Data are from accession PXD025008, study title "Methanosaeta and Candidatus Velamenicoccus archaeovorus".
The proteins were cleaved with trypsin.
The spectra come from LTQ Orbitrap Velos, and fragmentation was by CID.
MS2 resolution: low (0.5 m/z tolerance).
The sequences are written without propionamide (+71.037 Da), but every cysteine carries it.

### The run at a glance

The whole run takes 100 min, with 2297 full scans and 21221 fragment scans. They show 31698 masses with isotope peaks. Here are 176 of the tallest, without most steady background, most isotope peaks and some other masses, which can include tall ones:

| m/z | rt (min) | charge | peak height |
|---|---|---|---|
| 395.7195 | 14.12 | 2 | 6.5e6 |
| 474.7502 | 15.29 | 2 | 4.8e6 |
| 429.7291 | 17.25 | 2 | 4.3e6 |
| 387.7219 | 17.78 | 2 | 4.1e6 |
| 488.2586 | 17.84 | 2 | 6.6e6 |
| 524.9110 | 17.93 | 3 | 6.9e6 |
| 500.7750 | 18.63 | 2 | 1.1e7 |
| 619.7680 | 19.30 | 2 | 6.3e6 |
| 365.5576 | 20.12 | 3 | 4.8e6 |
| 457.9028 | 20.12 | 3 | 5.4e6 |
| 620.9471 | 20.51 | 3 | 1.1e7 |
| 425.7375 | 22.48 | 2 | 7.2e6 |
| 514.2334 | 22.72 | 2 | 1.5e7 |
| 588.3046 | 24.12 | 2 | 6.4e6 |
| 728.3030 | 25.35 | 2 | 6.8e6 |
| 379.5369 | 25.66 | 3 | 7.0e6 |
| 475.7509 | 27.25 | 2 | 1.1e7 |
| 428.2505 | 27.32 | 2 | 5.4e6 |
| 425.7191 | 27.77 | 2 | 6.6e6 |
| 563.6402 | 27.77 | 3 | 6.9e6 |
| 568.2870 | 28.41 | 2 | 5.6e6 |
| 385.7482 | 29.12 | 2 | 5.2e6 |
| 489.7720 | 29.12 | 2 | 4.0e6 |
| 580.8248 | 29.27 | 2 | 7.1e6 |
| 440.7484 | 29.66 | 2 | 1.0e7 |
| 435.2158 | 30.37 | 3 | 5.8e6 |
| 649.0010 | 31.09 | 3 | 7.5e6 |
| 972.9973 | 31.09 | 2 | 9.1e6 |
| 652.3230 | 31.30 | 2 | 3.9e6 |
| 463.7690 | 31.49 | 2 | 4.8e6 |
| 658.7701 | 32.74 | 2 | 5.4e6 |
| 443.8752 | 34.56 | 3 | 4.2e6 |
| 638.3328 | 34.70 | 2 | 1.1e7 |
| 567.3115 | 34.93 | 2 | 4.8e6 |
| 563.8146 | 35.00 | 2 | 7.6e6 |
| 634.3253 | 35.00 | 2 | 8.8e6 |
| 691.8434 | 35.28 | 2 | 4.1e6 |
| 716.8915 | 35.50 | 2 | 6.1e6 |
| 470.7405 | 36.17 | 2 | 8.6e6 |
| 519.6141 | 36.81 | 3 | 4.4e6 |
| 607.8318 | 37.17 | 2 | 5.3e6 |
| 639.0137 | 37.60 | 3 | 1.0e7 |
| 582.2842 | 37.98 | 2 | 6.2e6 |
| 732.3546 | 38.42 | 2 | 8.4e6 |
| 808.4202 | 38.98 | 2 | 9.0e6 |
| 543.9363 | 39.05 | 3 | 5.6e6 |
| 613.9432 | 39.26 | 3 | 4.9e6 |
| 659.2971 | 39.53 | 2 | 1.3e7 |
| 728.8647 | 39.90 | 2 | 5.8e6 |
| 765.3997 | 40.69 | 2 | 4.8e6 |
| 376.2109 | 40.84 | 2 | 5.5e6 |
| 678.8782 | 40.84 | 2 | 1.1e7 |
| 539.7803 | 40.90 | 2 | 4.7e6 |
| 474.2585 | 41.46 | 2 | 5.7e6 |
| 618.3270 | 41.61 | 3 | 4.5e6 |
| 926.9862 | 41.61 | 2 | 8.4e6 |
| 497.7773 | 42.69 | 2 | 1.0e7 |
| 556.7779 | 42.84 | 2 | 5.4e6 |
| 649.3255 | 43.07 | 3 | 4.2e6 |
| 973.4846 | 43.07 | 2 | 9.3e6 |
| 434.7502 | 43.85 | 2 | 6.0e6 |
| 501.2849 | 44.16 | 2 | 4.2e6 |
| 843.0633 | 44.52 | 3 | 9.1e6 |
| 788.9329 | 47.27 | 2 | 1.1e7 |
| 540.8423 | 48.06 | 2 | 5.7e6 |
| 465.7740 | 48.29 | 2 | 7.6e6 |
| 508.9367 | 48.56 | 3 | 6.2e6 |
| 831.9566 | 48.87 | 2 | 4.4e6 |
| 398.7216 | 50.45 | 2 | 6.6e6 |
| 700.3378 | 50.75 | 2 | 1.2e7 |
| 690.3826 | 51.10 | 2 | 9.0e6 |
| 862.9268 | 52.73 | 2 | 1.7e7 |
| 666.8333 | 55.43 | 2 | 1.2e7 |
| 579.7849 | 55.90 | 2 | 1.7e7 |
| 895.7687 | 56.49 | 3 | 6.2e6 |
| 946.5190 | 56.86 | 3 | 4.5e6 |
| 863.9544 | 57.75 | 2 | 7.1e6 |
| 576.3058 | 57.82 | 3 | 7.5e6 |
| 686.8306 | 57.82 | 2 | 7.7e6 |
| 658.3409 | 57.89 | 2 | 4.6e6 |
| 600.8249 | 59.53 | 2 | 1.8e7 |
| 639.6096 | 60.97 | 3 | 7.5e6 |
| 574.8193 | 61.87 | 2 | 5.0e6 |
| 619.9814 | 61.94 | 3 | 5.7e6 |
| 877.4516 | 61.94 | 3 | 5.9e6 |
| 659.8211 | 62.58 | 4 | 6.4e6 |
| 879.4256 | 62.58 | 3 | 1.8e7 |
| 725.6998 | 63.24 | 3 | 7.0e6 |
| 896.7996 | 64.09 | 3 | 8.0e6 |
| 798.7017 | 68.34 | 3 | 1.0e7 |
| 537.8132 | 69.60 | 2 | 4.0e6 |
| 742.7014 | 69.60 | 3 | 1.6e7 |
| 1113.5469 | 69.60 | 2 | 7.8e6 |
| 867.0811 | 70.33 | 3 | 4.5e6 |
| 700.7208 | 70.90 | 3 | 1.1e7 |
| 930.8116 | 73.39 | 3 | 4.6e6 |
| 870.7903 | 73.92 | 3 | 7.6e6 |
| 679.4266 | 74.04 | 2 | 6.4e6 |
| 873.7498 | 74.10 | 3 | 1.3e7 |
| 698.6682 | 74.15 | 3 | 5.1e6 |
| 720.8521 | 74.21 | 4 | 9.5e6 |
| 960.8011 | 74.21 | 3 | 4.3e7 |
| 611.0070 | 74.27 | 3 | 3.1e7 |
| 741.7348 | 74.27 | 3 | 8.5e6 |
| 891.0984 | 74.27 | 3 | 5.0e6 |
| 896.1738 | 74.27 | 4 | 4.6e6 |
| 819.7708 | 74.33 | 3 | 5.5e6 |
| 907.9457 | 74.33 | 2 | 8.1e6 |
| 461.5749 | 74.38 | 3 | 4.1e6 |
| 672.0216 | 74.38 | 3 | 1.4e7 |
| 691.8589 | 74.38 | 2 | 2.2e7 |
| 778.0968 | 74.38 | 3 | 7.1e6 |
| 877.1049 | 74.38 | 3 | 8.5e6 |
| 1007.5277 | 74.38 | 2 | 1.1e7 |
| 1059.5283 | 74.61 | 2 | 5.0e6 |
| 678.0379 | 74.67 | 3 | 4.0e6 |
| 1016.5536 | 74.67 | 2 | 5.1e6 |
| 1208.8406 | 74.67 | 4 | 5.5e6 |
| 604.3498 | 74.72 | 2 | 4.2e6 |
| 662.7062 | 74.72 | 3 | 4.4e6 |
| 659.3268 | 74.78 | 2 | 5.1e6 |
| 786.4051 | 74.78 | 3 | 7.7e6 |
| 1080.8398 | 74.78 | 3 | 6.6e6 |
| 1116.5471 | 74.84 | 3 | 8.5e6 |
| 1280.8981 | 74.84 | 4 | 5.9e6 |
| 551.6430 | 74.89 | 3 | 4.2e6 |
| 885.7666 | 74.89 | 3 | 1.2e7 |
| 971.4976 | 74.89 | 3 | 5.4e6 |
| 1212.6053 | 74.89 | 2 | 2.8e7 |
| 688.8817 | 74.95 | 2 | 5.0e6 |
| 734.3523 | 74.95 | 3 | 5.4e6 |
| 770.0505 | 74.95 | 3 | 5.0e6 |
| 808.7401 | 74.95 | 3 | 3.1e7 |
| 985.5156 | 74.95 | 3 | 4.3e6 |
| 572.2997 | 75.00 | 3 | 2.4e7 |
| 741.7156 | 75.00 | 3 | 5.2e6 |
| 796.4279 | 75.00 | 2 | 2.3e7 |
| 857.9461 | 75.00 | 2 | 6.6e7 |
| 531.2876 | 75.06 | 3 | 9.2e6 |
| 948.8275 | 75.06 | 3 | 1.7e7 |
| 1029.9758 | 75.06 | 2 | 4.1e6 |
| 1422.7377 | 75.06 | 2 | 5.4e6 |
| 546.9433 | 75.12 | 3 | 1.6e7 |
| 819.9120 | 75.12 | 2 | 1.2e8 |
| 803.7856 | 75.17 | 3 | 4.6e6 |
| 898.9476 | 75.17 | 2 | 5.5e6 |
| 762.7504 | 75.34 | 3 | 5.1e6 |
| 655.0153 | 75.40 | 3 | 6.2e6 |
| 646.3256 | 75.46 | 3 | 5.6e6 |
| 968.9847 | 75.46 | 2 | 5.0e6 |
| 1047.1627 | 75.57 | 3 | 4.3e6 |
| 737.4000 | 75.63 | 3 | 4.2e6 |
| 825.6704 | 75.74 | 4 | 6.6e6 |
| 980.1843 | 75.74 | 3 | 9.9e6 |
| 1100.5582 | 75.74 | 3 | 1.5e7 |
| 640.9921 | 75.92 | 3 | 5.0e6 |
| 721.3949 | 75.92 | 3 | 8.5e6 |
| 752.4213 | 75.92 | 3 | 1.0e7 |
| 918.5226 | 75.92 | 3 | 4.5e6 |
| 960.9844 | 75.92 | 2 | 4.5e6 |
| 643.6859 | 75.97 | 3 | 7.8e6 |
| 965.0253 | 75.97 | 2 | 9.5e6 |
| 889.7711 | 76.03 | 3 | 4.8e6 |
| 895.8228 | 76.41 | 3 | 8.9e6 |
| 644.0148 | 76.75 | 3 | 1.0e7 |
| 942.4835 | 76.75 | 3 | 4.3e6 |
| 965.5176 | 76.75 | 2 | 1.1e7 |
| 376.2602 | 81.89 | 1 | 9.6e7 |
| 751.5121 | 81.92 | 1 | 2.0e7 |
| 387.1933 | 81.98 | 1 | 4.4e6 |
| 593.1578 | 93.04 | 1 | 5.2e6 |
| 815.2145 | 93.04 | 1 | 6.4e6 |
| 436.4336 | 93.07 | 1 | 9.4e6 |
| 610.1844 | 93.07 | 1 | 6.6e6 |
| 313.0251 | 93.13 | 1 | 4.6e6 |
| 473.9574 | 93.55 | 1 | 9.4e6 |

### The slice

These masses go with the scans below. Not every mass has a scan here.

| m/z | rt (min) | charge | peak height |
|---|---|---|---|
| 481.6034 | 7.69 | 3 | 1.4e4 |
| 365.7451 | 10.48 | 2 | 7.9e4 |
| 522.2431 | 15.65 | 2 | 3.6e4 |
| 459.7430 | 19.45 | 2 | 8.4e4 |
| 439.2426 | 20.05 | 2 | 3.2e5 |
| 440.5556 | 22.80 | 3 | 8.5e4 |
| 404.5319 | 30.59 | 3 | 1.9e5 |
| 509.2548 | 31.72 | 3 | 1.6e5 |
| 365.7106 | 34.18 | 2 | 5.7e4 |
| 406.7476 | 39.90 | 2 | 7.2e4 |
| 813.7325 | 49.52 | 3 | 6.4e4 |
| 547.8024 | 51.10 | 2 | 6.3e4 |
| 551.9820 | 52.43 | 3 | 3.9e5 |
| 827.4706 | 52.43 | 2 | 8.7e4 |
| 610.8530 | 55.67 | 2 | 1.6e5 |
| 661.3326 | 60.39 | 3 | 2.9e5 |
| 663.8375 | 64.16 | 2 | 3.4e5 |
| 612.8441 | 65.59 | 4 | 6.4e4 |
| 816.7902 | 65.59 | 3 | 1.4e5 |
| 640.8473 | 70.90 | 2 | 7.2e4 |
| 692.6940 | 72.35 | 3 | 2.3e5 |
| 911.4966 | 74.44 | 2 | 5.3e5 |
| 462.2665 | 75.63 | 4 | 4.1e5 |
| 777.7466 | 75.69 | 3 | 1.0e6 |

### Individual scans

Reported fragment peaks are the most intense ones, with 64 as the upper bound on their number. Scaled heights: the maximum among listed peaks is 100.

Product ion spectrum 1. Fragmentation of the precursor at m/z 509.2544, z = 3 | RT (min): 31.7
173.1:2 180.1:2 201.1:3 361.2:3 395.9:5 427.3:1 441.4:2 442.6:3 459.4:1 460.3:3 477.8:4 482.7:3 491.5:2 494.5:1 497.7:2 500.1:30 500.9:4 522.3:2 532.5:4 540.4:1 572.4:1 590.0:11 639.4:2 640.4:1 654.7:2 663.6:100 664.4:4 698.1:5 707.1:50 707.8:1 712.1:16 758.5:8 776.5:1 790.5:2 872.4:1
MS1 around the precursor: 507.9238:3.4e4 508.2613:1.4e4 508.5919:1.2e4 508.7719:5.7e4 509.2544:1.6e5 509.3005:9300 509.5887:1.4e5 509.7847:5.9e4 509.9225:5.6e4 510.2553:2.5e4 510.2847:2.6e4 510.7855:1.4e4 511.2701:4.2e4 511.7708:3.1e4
Candidate: LSFDVTSGKDNNTK (0.95)
Peak identities:
- y9++, 482.7
- y10++, 532.5
- y11++, 590.0
- y12++, 663.6
- y12+++, 442.6
- y13++, 707.1
- b2+, 201.1
- y7-H2O+, 758.5

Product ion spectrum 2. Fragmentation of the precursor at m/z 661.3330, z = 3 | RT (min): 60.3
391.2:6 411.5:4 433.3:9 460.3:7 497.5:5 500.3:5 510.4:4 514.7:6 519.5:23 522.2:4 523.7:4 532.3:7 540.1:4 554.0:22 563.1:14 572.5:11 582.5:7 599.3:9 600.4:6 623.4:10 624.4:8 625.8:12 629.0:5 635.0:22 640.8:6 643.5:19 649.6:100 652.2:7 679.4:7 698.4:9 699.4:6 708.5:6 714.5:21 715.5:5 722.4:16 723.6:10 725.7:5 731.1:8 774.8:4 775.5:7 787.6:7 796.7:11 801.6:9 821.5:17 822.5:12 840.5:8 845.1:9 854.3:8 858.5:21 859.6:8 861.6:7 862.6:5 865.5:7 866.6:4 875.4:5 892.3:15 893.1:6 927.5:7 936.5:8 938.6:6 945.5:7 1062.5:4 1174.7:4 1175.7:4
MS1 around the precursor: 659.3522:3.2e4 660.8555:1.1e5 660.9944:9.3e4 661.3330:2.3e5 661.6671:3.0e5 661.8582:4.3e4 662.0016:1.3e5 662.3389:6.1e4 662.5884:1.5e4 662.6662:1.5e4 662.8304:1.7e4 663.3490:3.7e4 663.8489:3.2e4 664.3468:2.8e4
Candidate: DGHIVWLDTSGSPIIDEK (0.99)
Peak identities:
- y3+, 391.2
- y6+, 714.5
- y7+, 801.6
- y8+, 858.5
- y9+, 945.5
- y17+++, 623.4
- b5+, 522.2
- b6+, 708.5
- b7+, 821.5
- b8+, 936.5
- b9++, 519.5
- b10++, 563.1
- b12++, 635.0
- b15++, 796.7
- y5-H2O+, 599.3
- y8-H2O+, 840.5
- y11-H2O++, 572.5
- b10-H2O++, 554.0
- b16-H2O++, 845.1
- y13++ or b14-H2O++, 731.1
- y6+ isotope, 715.5
- y8+ isotope, 859.6

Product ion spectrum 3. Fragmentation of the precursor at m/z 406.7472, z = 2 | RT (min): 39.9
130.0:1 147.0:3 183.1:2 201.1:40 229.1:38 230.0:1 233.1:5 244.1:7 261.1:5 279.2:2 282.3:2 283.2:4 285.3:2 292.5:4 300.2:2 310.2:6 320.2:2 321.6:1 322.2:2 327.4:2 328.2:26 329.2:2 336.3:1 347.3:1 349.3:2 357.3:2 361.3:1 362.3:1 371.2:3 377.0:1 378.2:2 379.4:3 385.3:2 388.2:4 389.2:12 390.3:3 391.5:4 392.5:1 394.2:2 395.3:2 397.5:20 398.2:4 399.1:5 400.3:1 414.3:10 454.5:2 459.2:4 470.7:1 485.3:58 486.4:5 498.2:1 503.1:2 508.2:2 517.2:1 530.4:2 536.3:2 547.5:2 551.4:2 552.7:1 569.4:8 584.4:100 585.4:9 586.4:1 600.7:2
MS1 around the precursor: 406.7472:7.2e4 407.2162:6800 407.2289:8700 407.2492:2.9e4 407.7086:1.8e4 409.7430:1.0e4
Candidate: DLVAGLPK (0.99)
Peak identities:
- y1+, 147.0
- y2+, 244.1
- y4+, 414.3
- y5+, 485.3
- y6+, 584.4
- y7++, 349.3
- b2+, 229.1
- b3+, 328.2
- b4+, 399.1
- b6+, 569.4
- b3-H2O+, 310.2
- a2+, 201.1
- a4+, 371.2
- p-H2O++, 397.5
- b4+ isotope, 400.3
- y5+ isotope, 486.4
- y6+ isotope, 585.4

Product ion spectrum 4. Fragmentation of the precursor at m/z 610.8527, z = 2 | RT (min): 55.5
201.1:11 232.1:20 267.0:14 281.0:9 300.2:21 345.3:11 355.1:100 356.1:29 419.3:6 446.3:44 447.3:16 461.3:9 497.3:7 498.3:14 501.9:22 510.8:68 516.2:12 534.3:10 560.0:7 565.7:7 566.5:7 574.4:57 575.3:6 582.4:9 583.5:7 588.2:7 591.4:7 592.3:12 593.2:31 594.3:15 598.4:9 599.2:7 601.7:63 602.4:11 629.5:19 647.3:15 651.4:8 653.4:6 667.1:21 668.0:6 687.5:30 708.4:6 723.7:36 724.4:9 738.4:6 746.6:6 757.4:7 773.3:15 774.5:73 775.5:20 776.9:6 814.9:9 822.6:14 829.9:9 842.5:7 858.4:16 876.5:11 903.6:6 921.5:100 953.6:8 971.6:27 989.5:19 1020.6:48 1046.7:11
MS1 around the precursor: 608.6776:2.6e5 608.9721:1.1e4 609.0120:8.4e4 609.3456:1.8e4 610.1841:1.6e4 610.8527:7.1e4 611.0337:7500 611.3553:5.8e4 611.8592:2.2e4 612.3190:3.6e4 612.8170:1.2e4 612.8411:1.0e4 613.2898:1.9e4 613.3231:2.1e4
Candidate: SIVFSIQTIGR (0.99)
Peak identities:
- y2+, 232.1
- y3+, 345.3
- y4+, 446.3
- y5+, 574.4
- y6+, 687.5
- y7+, 774.5
- y8+, 921.5
- y8++, 461.3
- y9+, 1020.6
- y9++, 510.8
- b2+, 201.1
- b3+, 300.2
- b4+, 447.3
- b5+, 534.3
- b6+, 647.3
- b8+, 876.5
- b9+, 989.5
- b10+, 1046.7
- y8-H2O+, 903.6
- b6-H2O+, 629.5
- b9-H2O+, 971.6
- a4+, 419.3
- p-H2O++, 601.7
- y5+ isotope, 575.3

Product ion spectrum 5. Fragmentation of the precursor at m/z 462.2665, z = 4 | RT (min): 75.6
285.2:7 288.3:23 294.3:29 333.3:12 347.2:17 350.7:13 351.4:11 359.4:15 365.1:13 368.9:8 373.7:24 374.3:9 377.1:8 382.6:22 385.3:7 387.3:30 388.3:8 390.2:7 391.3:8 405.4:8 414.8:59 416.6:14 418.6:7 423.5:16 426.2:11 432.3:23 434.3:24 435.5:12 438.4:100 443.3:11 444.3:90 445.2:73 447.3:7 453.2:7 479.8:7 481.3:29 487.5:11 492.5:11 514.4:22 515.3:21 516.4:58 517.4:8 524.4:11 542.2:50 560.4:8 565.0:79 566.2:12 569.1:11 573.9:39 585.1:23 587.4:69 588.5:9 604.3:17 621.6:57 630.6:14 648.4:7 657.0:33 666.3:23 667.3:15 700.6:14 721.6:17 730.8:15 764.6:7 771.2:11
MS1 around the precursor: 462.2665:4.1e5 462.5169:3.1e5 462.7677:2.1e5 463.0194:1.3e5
Candidate: SKDFNTAVLAVLAEVIR (0.99)
Peak identities:
- y2+, 288.3
- y3+, 387.3
- y4+, 516.4
- y5+, 587.4
- y6+, 700.6
- y9++, 492.5
- y10++, 542.2
- b7+, 764.6
- b8++, 432.3
- b10++, 524.4
- b11++, 573.9
- b12++, 630.6
- b13++, 666.3
- b14++, 730.8
- b9-H2O++, 479.8
- b11-H2O++, 565.0
- b12-H2O++, 621.6
- y3+ isotope, 388.3
- y4+ isotope, 517.4
- y5+ isotope, 588.5

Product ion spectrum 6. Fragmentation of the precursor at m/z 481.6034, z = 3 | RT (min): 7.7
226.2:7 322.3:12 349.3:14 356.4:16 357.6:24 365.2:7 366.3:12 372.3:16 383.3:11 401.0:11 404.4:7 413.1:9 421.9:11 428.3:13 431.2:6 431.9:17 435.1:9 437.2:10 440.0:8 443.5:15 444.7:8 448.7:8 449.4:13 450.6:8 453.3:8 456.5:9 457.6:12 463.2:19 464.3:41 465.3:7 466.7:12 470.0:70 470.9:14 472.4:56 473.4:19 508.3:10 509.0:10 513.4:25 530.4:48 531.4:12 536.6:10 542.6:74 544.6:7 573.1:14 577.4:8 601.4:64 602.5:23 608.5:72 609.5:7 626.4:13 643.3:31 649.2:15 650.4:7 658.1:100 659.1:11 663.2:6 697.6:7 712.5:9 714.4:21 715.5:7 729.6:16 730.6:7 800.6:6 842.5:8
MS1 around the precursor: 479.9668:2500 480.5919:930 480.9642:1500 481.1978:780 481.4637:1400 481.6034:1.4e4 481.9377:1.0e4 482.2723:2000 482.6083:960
Candidate: KVAESQAQASAPKK (0.99)
Peak identities:
- y3+, 372.3
- y4+, 443.5
- y5+, 530.4
- y6+, 601.4
- y7+, 729.6
- y8+, 800.6
- y8++, 401.0
- y10++, 508.3
- y11++, 573.1
- y12++, 608.5
- y13++, 658.1
- b4+, 428.3
- b6+, 643.3
- b6++, 322.3
- b7+, 714.4
- b8+, 842.5
- b8++, 421.9
- b9++, 457.6
- b11++, 536.6
- y5-NH3+, 513.4
- y7-NH3+, 712.5
- b13++ or y13-H2O++, 649.2
- y5+ isotope, 531.4
- y6+ isotope, 602.5
- b7+ isotope, 715.5
- y7+ isotope, 730.6

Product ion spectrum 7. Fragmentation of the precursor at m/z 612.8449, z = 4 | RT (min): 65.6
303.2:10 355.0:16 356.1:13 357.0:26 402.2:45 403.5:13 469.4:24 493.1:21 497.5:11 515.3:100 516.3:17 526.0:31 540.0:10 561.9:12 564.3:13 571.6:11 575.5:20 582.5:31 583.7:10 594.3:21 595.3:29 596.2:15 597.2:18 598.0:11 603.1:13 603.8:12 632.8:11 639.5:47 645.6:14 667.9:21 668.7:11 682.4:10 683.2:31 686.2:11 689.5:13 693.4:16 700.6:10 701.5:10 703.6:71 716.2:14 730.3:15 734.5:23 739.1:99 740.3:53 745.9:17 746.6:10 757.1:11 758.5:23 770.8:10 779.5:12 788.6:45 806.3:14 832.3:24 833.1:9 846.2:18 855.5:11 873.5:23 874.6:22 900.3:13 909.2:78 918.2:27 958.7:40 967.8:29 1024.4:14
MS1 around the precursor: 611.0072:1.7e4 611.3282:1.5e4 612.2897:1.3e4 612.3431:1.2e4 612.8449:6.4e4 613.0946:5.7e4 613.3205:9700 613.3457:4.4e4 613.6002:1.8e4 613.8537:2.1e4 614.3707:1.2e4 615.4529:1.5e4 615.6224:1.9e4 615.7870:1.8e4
Candidate: VLEEPLRQLAANAAVDGSVIVQR (0.99)
Peak identities:
- y2+, 303.2
- y3+, 402.2
- y4+, 515.3
- y6+, 701.5
- y7+, 758.5
- y8+, 873.5
- b9++, 540.0
- b10++, 575.5
- b12++, 667.9
- b13++, 703.6
- b14++, 739.1
- b15++, 788.6
- b16++, 846.2
- b18++, 918.2
- b19++, 967.8
- b18-H2O++, 909.2
- b19-H2O++, 958.7
- y4+ isotope, 516.3

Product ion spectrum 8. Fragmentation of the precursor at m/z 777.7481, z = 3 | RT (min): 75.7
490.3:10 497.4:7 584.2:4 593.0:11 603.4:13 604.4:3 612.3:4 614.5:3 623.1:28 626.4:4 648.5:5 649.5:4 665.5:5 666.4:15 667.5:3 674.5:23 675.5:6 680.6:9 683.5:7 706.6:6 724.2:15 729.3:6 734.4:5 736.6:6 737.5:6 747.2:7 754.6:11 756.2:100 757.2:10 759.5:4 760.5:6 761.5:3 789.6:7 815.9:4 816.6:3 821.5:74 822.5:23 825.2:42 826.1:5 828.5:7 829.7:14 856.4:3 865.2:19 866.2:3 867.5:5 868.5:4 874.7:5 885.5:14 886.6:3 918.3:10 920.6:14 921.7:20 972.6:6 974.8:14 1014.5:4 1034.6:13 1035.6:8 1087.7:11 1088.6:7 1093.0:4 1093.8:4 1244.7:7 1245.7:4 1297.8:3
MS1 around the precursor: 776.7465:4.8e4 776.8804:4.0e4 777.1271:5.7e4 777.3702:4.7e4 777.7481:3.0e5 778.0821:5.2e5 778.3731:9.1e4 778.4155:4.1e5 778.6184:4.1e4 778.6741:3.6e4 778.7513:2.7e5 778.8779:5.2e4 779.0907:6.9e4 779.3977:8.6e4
Candidate: IGNVLSVAMSDPLNVFAIDDLK (0.99)
Peak identities:
- y4+, 490.3
- y5+, 603.4
- y6+, 674.5
- y7+, 821.5
- y8+, 920.6
- y9+, 1034.6
- y11+, 1244.7
- y11++, 623.1
- y12++, 680.6
- y13++, 724.2
- y14++, 789.6
- y15++, 825.2
- y16++, 874.7
- y17++, 918.3
- y18++, 974.8
- b5+, 497.4
- b7+, 683.5
- b8+, 754.6
- b9+, 885.5
- b10+, 972.6
- b11+, 1087.7
- b12++, 593.0
- b13+, 1297.8
- b15++, 756.2
- b16++, 829.7
- b17++, 865.2
- b18++, 921.7
- b7-H2O+, 665.5
- b7-NH3+, 666.4
- b8-H2O+, 736.6
- b8-NH3+, 737.5
- b9-H2O+, 867.5
- y5+ isotope, 604.4
- b7-NH3+ isotope, 667.5
- y6+ isotope, 675.5
- y7+ isotope, 822.5
- b9+ isotope, 886.6
- y9+ isotope, 1035.6
- b11+ isotope, 1088.6
- y11+ isotope, 1245.7

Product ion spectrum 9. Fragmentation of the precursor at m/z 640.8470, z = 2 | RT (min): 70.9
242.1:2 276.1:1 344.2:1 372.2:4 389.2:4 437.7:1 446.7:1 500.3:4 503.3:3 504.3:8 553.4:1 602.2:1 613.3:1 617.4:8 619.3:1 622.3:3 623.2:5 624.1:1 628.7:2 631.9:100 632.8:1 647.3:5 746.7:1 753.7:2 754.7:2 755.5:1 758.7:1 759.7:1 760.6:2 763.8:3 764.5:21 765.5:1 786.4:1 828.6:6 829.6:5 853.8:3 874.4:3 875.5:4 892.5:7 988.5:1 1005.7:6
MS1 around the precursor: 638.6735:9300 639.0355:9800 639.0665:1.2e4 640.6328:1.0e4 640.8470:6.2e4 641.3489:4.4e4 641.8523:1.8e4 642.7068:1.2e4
Candidate: QFLQFLDLEK (0.99)
Peak identities:
- y4+, 504.3
- y5+, 617.4
- y6+, 764.5
- y8++, 503.3
- b4-NH3+, 500.3
- b5-NH3+, 647.3
- p-H2O++, 631.9
- y6+ isotope, 765.5

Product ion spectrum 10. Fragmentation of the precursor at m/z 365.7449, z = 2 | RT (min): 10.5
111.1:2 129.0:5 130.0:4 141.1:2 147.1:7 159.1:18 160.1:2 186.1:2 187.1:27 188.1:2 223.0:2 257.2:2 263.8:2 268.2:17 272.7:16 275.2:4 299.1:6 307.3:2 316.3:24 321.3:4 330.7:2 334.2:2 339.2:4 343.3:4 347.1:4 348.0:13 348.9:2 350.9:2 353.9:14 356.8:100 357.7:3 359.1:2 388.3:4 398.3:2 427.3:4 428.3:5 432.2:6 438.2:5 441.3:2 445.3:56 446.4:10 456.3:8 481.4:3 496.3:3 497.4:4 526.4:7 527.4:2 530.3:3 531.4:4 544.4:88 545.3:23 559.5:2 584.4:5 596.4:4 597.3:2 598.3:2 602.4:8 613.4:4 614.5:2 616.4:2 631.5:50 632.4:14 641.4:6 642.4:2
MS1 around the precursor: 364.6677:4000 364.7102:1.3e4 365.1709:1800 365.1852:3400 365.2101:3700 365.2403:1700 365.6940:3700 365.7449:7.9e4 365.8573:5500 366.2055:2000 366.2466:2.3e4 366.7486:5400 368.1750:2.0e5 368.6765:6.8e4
Candidate: VSVGIKK (0.99)
Peak identities:
- y1+, 147.1
- y2+, 275.2
- y3+, 388.3
- y4+, 445.3
- y5+, 544.4
- y5++, 272.7
- y6+, 631.5
- y6++, 316.3
- b2+, 187.1
- b4+, 343.3
- b5+, 456.3
- b6+, 584.4
- y4-H2O+, 427.3
- y5-H2O+, 526.4
- y6-H2O+, 613.4
- b3-H2O+, 268.2
- b5-H2O+, 438.2
- a2+, 159.1
- p-H2O++, 356.8
- y4+ isotope, 446.4
- y5+ isotope, 545.3
- y6+ isotope, 632.4

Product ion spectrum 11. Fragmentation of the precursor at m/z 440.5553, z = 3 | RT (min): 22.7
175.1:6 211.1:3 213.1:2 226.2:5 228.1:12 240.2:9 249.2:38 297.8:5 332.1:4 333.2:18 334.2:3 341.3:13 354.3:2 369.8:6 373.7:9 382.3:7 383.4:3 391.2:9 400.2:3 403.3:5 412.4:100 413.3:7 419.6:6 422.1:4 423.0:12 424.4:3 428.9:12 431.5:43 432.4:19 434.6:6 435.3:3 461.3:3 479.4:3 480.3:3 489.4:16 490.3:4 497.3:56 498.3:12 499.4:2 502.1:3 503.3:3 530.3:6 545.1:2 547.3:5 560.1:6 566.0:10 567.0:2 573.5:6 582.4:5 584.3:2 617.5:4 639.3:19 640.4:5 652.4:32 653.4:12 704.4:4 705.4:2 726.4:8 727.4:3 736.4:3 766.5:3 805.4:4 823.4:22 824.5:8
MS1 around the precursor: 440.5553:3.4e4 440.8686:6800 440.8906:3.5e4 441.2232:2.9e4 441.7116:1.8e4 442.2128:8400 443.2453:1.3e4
Candidate: RKPDPSGFMER (0.99)
Peak identities:
- y1+, 175.1
- y3+, 435.3
- y5+, 639.3
- y6+, 726.4
- y7+, 823.4
- y7++, 412.4
- b3+, 382.3
- b4+, 497.3
- b4++, 249.2
- b5++, 297.8
- b6++, 341.3
- b6+++, 228.1
- b7++, 369.8
- b4-H2O+, 479.4
- b4-NH3+, 480.3
- a3+, 354.3
- b4+ isotope, 498.3
- y5+ isotope, 640.4
- y6+ isotope, 727.4
- y7+ isotope, 824.5

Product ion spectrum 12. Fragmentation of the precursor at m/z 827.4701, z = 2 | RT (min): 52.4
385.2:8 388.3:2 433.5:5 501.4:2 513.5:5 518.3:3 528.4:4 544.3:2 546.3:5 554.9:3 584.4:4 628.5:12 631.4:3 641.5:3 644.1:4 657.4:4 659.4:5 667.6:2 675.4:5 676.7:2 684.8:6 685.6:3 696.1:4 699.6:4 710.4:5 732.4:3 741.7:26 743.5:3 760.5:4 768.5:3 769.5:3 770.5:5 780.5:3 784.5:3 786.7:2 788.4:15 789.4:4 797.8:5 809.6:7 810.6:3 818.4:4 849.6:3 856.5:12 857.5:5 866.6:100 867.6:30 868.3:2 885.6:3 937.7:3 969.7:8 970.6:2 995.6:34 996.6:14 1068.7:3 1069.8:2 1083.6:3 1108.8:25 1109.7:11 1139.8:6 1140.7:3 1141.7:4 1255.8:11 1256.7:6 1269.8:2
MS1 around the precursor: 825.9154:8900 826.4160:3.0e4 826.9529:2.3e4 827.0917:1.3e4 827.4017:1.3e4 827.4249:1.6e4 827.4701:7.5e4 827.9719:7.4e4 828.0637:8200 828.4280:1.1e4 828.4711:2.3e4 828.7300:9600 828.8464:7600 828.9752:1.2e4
Candidate: GDLLFLEPGQAKPIR (0.99)
Peak identities:
- y4+, 513.5
- y5+, 584.4
- y7+, 769.5
- y8+, 866.6
- y9+, 995.6
- y10+, 1108.8
- y10++, 554.9
- y11+, 1255.8
- y11++, 628.5
- y13++, 741.7
- b5+, 546.3
- b6+, 659.4
- b7+, 788.4
- b8+, 885.6
- b11+, 1141.7
- b12+, 1269.8
- y8-NH3+, 849.6
- b5-H2O+, 528.4
- b7-H2O+, 770.5
- a5+, 518.3
- a6+, 631.4
- a7+, 760.5
- b7+ isotope, 789.4
- y8+ isotope, 867.6
- y9+ isotope, 996.6
- y10+ isotope, 1109.7
- y11+ isotope, 1256.7

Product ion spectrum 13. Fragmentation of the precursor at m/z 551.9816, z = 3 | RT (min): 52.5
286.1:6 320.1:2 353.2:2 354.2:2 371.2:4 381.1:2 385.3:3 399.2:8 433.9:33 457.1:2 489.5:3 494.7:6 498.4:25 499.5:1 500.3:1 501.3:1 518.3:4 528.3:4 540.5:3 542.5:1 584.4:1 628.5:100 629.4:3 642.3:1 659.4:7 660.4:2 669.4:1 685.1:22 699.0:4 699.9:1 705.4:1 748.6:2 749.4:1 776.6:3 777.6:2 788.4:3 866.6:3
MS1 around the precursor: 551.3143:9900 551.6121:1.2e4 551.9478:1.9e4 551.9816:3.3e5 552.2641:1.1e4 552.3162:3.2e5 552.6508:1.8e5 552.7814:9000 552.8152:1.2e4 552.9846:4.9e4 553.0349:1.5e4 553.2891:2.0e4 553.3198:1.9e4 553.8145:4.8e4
The same neutral mass as scan 12, in a different charge state and at about the same time. Shared peaks include scan 12's b6+, b7+, y8+ and y11++.
Candidate: GDLLFLEPGQAKPIR (0.90)
Peak identities:
- y8+, 866.6
- y8++, 433.9
- y9++, 498.4
- y11++, 628.5
- y12++, 685.1
- b3+, 286.1
- b4+, 399.2
- b6+, 659.4
- b7+, 788.4
- b4-H2O+, 381.1
- b5-H2O+, 528.3
- a4+, 371.2
- a5+, 518.3
- b6+ isotope, 660.4

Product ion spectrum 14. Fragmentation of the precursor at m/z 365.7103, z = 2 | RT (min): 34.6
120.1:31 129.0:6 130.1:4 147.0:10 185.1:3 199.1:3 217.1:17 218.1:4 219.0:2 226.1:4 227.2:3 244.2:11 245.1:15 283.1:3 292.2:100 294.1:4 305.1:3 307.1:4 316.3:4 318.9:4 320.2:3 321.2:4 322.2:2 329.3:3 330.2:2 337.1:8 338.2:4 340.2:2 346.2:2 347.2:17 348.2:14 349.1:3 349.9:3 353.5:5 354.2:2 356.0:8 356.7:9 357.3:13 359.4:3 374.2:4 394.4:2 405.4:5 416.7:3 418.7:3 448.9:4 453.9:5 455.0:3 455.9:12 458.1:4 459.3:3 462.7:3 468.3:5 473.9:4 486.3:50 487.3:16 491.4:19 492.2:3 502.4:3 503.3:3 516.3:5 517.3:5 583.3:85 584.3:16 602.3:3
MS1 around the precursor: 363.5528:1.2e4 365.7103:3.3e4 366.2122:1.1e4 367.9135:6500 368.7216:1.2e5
Candidate: not identified

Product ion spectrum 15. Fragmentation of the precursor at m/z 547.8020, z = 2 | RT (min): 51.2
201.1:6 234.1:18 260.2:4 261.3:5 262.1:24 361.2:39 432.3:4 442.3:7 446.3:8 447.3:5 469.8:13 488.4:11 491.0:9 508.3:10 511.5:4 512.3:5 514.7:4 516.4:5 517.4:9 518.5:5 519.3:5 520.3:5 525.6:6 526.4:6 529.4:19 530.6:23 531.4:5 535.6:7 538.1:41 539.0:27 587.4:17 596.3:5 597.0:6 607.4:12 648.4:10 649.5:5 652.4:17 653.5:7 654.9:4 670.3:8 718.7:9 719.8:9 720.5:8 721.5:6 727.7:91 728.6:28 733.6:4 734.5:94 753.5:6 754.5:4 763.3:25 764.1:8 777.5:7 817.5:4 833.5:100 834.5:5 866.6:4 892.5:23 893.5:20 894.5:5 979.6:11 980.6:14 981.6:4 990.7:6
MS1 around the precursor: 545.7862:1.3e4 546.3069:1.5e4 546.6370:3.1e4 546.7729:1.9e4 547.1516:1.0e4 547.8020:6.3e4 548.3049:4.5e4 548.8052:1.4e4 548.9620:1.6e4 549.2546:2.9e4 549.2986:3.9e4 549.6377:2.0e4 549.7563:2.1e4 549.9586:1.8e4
Candidate: NFVFVNLNK (0.99)
Peak identities:
- y2+, 261.3
- y4+, 488.4
- y5+, 587.4
- y6+, 734.5
- y7+, 833.5
- y8+, 980.6
- y8++, 491.0
- b2+, 262.1
- b3+, 361.2
- b4+, 508.3
- b5+, 607.4
- b7+, 834.5
- b7-NH3+, 817.5
- a2+, 234.1
- y8+ isotope, 981.6

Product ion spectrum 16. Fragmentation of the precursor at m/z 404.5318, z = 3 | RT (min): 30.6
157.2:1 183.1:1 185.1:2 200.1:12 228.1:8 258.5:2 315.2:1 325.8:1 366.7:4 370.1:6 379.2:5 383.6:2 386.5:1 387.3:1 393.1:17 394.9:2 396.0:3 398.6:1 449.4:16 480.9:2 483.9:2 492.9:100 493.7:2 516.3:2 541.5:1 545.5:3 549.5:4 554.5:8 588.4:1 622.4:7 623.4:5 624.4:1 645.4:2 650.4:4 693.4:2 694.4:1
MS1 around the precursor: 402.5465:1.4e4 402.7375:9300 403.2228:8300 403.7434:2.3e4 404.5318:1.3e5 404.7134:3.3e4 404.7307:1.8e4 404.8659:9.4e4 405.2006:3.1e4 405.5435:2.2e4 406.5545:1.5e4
Candidate: NLSPFHPEDR (0.80)
Peak identities:
- y4++, 258.5
- y7++, 449.4
- y8++, 492.9
- y9++, 549.5
- y9+++, 366.7
- b2+, 228.1
- y8-H2O++, 483.9
- a2+, 200.1

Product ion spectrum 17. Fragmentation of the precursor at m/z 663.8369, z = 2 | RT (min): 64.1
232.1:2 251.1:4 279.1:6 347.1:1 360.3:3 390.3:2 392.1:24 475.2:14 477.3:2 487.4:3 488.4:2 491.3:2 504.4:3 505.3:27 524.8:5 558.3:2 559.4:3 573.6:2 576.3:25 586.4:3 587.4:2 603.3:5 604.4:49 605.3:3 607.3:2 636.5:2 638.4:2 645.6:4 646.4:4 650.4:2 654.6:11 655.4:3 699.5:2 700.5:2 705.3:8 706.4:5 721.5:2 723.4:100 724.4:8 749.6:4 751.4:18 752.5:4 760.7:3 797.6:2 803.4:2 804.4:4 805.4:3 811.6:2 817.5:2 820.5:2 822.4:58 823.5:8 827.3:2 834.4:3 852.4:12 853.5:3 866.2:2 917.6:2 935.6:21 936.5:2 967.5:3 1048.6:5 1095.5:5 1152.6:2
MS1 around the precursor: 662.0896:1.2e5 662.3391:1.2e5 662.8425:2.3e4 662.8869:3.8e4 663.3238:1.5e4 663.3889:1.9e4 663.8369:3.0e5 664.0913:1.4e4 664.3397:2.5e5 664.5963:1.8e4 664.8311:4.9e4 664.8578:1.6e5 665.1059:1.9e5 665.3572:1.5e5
Candidate: DYLLVFTDQGR (0.99)
Peak identities:
- y3+, 360.3
- y4+, 475.2
- y5+, 576.3
- y6+, 723.4
- y7+, 822.4
- y8+, 935.6
- y9+, 1048.6
- y9++, 524.8
- b2+, 279.1
- b3+, 392.1
- b4+, 505.3
- b5+, 604.4
- b6+, 751.4
- b7+, 852.4
- b8+, 967.5
- b9+, 1095.5
- b10+, 1152.6
- y6-H2O+, 705.3
- y7-H2O+, 804.4
- b4-H2O+, 487.4
- b5-H2O+, 586.4
- b7-H2O+, 834.4
- a2+, 251.1
- a4+, 477.3
- p-H2O++, 654.6
- b5+ isotope, 605.3
- y6+ isotope, 724.4
- b6+ isotope, 752.5
- y7+ isotope, 823.5
- b7+ isotope, 853.5
- y8+ isotope, 936.5

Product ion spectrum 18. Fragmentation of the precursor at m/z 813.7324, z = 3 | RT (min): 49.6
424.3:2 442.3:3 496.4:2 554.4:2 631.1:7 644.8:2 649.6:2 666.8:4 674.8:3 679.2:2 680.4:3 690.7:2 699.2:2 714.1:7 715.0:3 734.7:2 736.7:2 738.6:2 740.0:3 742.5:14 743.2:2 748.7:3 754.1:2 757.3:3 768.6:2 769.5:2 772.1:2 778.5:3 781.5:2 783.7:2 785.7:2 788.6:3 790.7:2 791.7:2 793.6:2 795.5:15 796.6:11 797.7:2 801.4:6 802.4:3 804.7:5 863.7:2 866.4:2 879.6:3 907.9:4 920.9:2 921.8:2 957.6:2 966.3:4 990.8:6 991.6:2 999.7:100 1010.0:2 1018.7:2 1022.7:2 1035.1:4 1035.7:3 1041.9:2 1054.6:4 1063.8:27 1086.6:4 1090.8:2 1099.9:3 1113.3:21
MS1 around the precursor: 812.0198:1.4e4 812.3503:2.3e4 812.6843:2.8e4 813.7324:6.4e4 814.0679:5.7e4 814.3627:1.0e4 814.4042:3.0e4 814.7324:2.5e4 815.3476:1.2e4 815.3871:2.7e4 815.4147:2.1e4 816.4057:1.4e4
Candidate: TLVGAPSPKDQQMEDQYFGSIK (0.99)
Peak identities:
- y17++, 999.7
- y18++, 1035.1
- y19++, 1063.8
- y20++, 1113.3
- b5+, 442.3

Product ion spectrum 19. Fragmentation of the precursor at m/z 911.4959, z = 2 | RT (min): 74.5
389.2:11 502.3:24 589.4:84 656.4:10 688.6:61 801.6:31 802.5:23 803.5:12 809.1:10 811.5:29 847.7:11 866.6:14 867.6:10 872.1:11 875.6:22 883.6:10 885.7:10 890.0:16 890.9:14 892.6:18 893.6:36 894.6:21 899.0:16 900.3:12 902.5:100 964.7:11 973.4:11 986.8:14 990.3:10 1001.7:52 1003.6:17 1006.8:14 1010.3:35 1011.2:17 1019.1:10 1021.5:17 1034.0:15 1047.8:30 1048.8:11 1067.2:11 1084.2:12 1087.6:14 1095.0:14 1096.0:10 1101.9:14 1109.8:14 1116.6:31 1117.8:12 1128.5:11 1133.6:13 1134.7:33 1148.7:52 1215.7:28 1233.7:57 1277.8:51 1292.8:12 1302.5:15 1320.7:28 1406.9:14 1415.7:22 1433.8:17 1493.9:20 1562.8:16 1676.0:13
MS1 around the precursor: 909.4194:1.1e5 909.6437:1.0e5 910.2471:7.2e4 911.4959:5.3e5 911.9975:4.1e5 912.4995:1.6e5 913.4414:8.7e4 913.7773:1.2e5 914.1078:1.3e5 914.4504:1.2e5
Candidate: SLQSEEFVTLVSLEIK (0.99)
Peak identities:
- y3+, 389.2
- y4+, 502.3
- y5+, 589.4
- y6+, 688.6
- y7+, 801.6
- y9+, 1001.7
- y10+, 1148.7
- y11+, 1277.8
- y12+, 1406.9
- y13+, 1493.9
- y14++, 811.5
- b9+, 1021.5
- b10+, 1134.7
- b11+, 1233.7
- b12+, 1320.7
- b13+, 1433.8
- b14+, 1562.8
- b15+, 1676.0
- b6-H2O+, 656.4
- b9-H2O+, 1003.6
- b10-H2O+, 1116.6
- b11-H2O+, 1215.7
- b13-H2O+, 1415.7

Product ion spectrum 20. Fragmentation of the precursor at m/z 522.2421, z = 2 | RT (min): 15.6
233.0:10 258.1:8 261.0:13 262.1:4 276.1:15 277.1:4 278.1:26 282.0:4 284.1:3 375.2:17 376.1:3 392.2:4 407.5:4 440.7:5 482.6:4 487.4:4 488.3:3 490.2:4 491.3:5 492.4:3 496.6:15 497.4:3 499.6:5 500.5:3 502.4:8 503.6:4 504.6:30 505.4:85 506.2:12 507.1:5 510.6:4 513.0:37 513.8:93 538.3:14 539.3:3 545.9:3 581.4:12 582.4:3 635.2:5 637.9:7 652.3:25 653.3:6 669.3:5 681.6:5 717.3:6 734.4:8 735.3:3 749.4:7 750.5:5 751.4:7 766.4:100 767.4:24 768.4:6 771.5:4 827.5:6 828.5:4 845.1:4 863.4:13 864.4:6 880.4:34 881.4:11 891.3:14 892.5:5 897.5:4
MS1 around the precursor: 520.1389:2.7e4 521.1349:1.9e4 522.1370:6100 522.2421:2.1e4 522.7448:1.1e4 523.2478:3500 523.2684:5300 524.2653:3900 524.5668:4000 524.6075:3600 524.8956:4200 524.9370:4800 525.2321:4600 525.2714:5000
Candidate: YNNNYVEK (0.99)
Peak identities:
- y2+, 276.1
- y3+, 375.2
- y4+, 538.3
- y5+, 652.3
- y6+, 766.4
- y7+, 880.4
- b2+, 278.1
- b3+, 392.2
- b4+, 506.2
- b5+, 669.3
- b7+, 897.5
- y2-H2O+, 258.1
- y6-NH3+, 749.4
- y7-NH3+, 863.4
- b2-NH3+, 261.0
- p-H2O++, 513.0
- y3+ isotope, 376.1
- b4+ isotope, 507.1
- y4+ isotope, 539.3
- y5+ isotope, 653.3
- y6+ isotope, 767.4
- y7-NH3+ isotope, 864.4
- y7+ isotope, 881.4

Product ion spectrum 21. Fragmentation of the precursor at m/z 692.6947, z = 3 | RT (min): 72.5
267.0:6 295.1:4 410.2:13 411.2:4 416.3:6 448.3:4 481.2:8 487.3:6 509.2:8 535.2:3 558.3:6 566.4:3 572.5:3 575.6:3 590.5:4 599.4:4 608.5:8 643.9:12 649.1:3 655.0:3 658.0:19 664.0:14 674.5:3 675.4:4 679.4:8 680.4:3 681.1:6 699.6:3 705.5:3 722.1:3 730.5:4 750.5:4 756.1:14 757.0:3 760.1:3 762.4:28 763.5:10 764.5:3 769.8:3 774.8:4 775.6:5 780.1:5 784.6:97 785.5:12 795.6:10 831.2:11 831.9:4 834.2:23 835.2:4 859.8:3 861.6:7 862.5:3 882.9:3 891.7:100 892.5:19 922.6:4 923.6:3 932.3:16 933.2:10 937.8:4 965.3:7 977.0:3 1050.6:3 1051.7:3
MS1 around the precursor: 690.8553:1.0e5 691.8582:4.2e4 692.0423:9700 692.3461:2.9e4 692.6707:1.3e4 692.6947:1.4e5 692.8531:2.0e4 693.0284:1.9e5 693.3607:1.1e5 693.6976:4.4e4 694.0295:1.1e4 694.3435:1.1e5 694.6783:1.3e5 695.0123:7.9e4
Candidate: FFDVGIAEQHAVGFAAGLAR (0.99)
Peak identities:
- y4+, 416.3
- y5+, 487.3
- y6+, 558.3
- y7+, 705.5
- y8+, 762.4
- y9+, 861.6
- y13++, 664.0
- y15++, 756.1
- y16++, 784.6
- y17++, 834.2
- y18++, 891.7
- y19+++, 643.9
- b2+, 295.1
- b3+, 410.2
- b4+, 509.2
- b5+, 566.4
- b6+, 679.4
- b7+, 750.5
- b11++, 608.5
- b12++, 658.0
- b14++, 760.1
- b15++, 795.6
- b16++, 831.2
- a4+, 481.2
- b3+ isotope, 411.2
- b6+ isotope, 680.4
- y8+ isotope, 763.5
- y9+ isotope, 862.5

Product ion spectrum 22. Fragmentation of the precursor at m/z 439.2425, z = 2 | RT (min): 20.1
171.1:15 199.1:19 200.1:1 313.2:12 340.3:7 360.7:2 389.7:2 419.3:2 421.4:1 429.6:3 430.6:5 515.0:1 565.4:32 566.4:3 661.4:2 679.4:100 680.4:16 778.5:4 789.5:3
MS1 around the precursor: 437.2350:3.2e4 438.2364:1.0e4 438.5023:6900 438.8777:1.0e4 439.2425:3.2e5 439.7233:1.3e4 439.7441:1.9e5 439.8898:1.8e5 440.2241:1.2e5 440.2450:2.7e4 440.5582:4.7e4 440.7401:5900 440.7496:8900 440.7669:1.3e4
Candidate: VVNPSFSK (0.90)
Peak identities:
- y5+, 565.4
- y6+, 679.4
- y6++, 340.3
- y7+, 778.5
- b2+, 199.1
- b3+, 313.2
- y6-H2O+, 661.4
- a2+, 171.1
- y5+ isotope, 566.4
- y6+ isotope, 680.4

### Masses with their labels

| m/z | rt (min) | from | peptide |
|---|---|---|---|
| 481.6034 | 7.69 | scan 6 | KVAESQAQASAPKK |
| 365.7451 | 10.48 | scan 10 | VSVGIKK |
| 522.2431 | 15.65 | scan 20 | YNNNYVEK |
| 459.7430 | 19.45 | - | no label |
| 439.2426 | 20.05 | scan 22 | VVNPSFSK |
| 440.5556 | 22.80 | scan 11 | RKPDPSGFMER |
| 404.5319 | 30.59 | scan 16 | NLSPFHPEDR (uncertain) |
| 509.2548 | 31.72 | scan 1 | LSFDVTSGKDNNTK |
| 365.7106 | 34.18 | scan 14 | no label |
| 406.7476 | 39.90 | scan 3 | DLVAGLPK |
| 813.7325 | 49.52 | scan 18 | TLVGAPSPKDQQMEDQYFGSIK |
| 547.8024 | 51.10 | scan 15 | NFVFVNLNK |
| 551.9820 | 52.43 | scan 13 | GDLLFLEPGQAKPIR |
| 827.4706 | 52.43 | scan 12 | GDLLFLEPGQAKPIR |
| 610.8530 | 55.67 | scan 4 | SIVFSIQTIGR |
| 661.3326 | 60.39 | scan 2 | DGHIVWLDTSGSPIIDEK |
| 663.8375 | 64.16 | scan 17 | DYLLVFTDQGR |
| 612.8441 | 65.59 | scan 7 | VLEEPLRQLAANAAVDGSVIVQR |
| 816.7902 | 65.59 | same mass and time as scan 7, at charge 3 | VLEEPLRQLAANAAVDGSVIVQR |
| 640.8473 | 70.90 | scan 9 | QFLQFLDLEK |
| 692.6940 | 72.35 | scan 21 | FFDVGIAEQHAVGFAAGLAR |
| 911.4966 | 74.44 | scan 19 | SLQSEEFVTLVSLEIK |
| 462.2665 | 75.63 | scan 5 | SKDFNTAVLAVLAEVIR |
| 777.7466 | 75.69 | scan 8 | IGNVLSVAMSDPLNVFAIDDLK |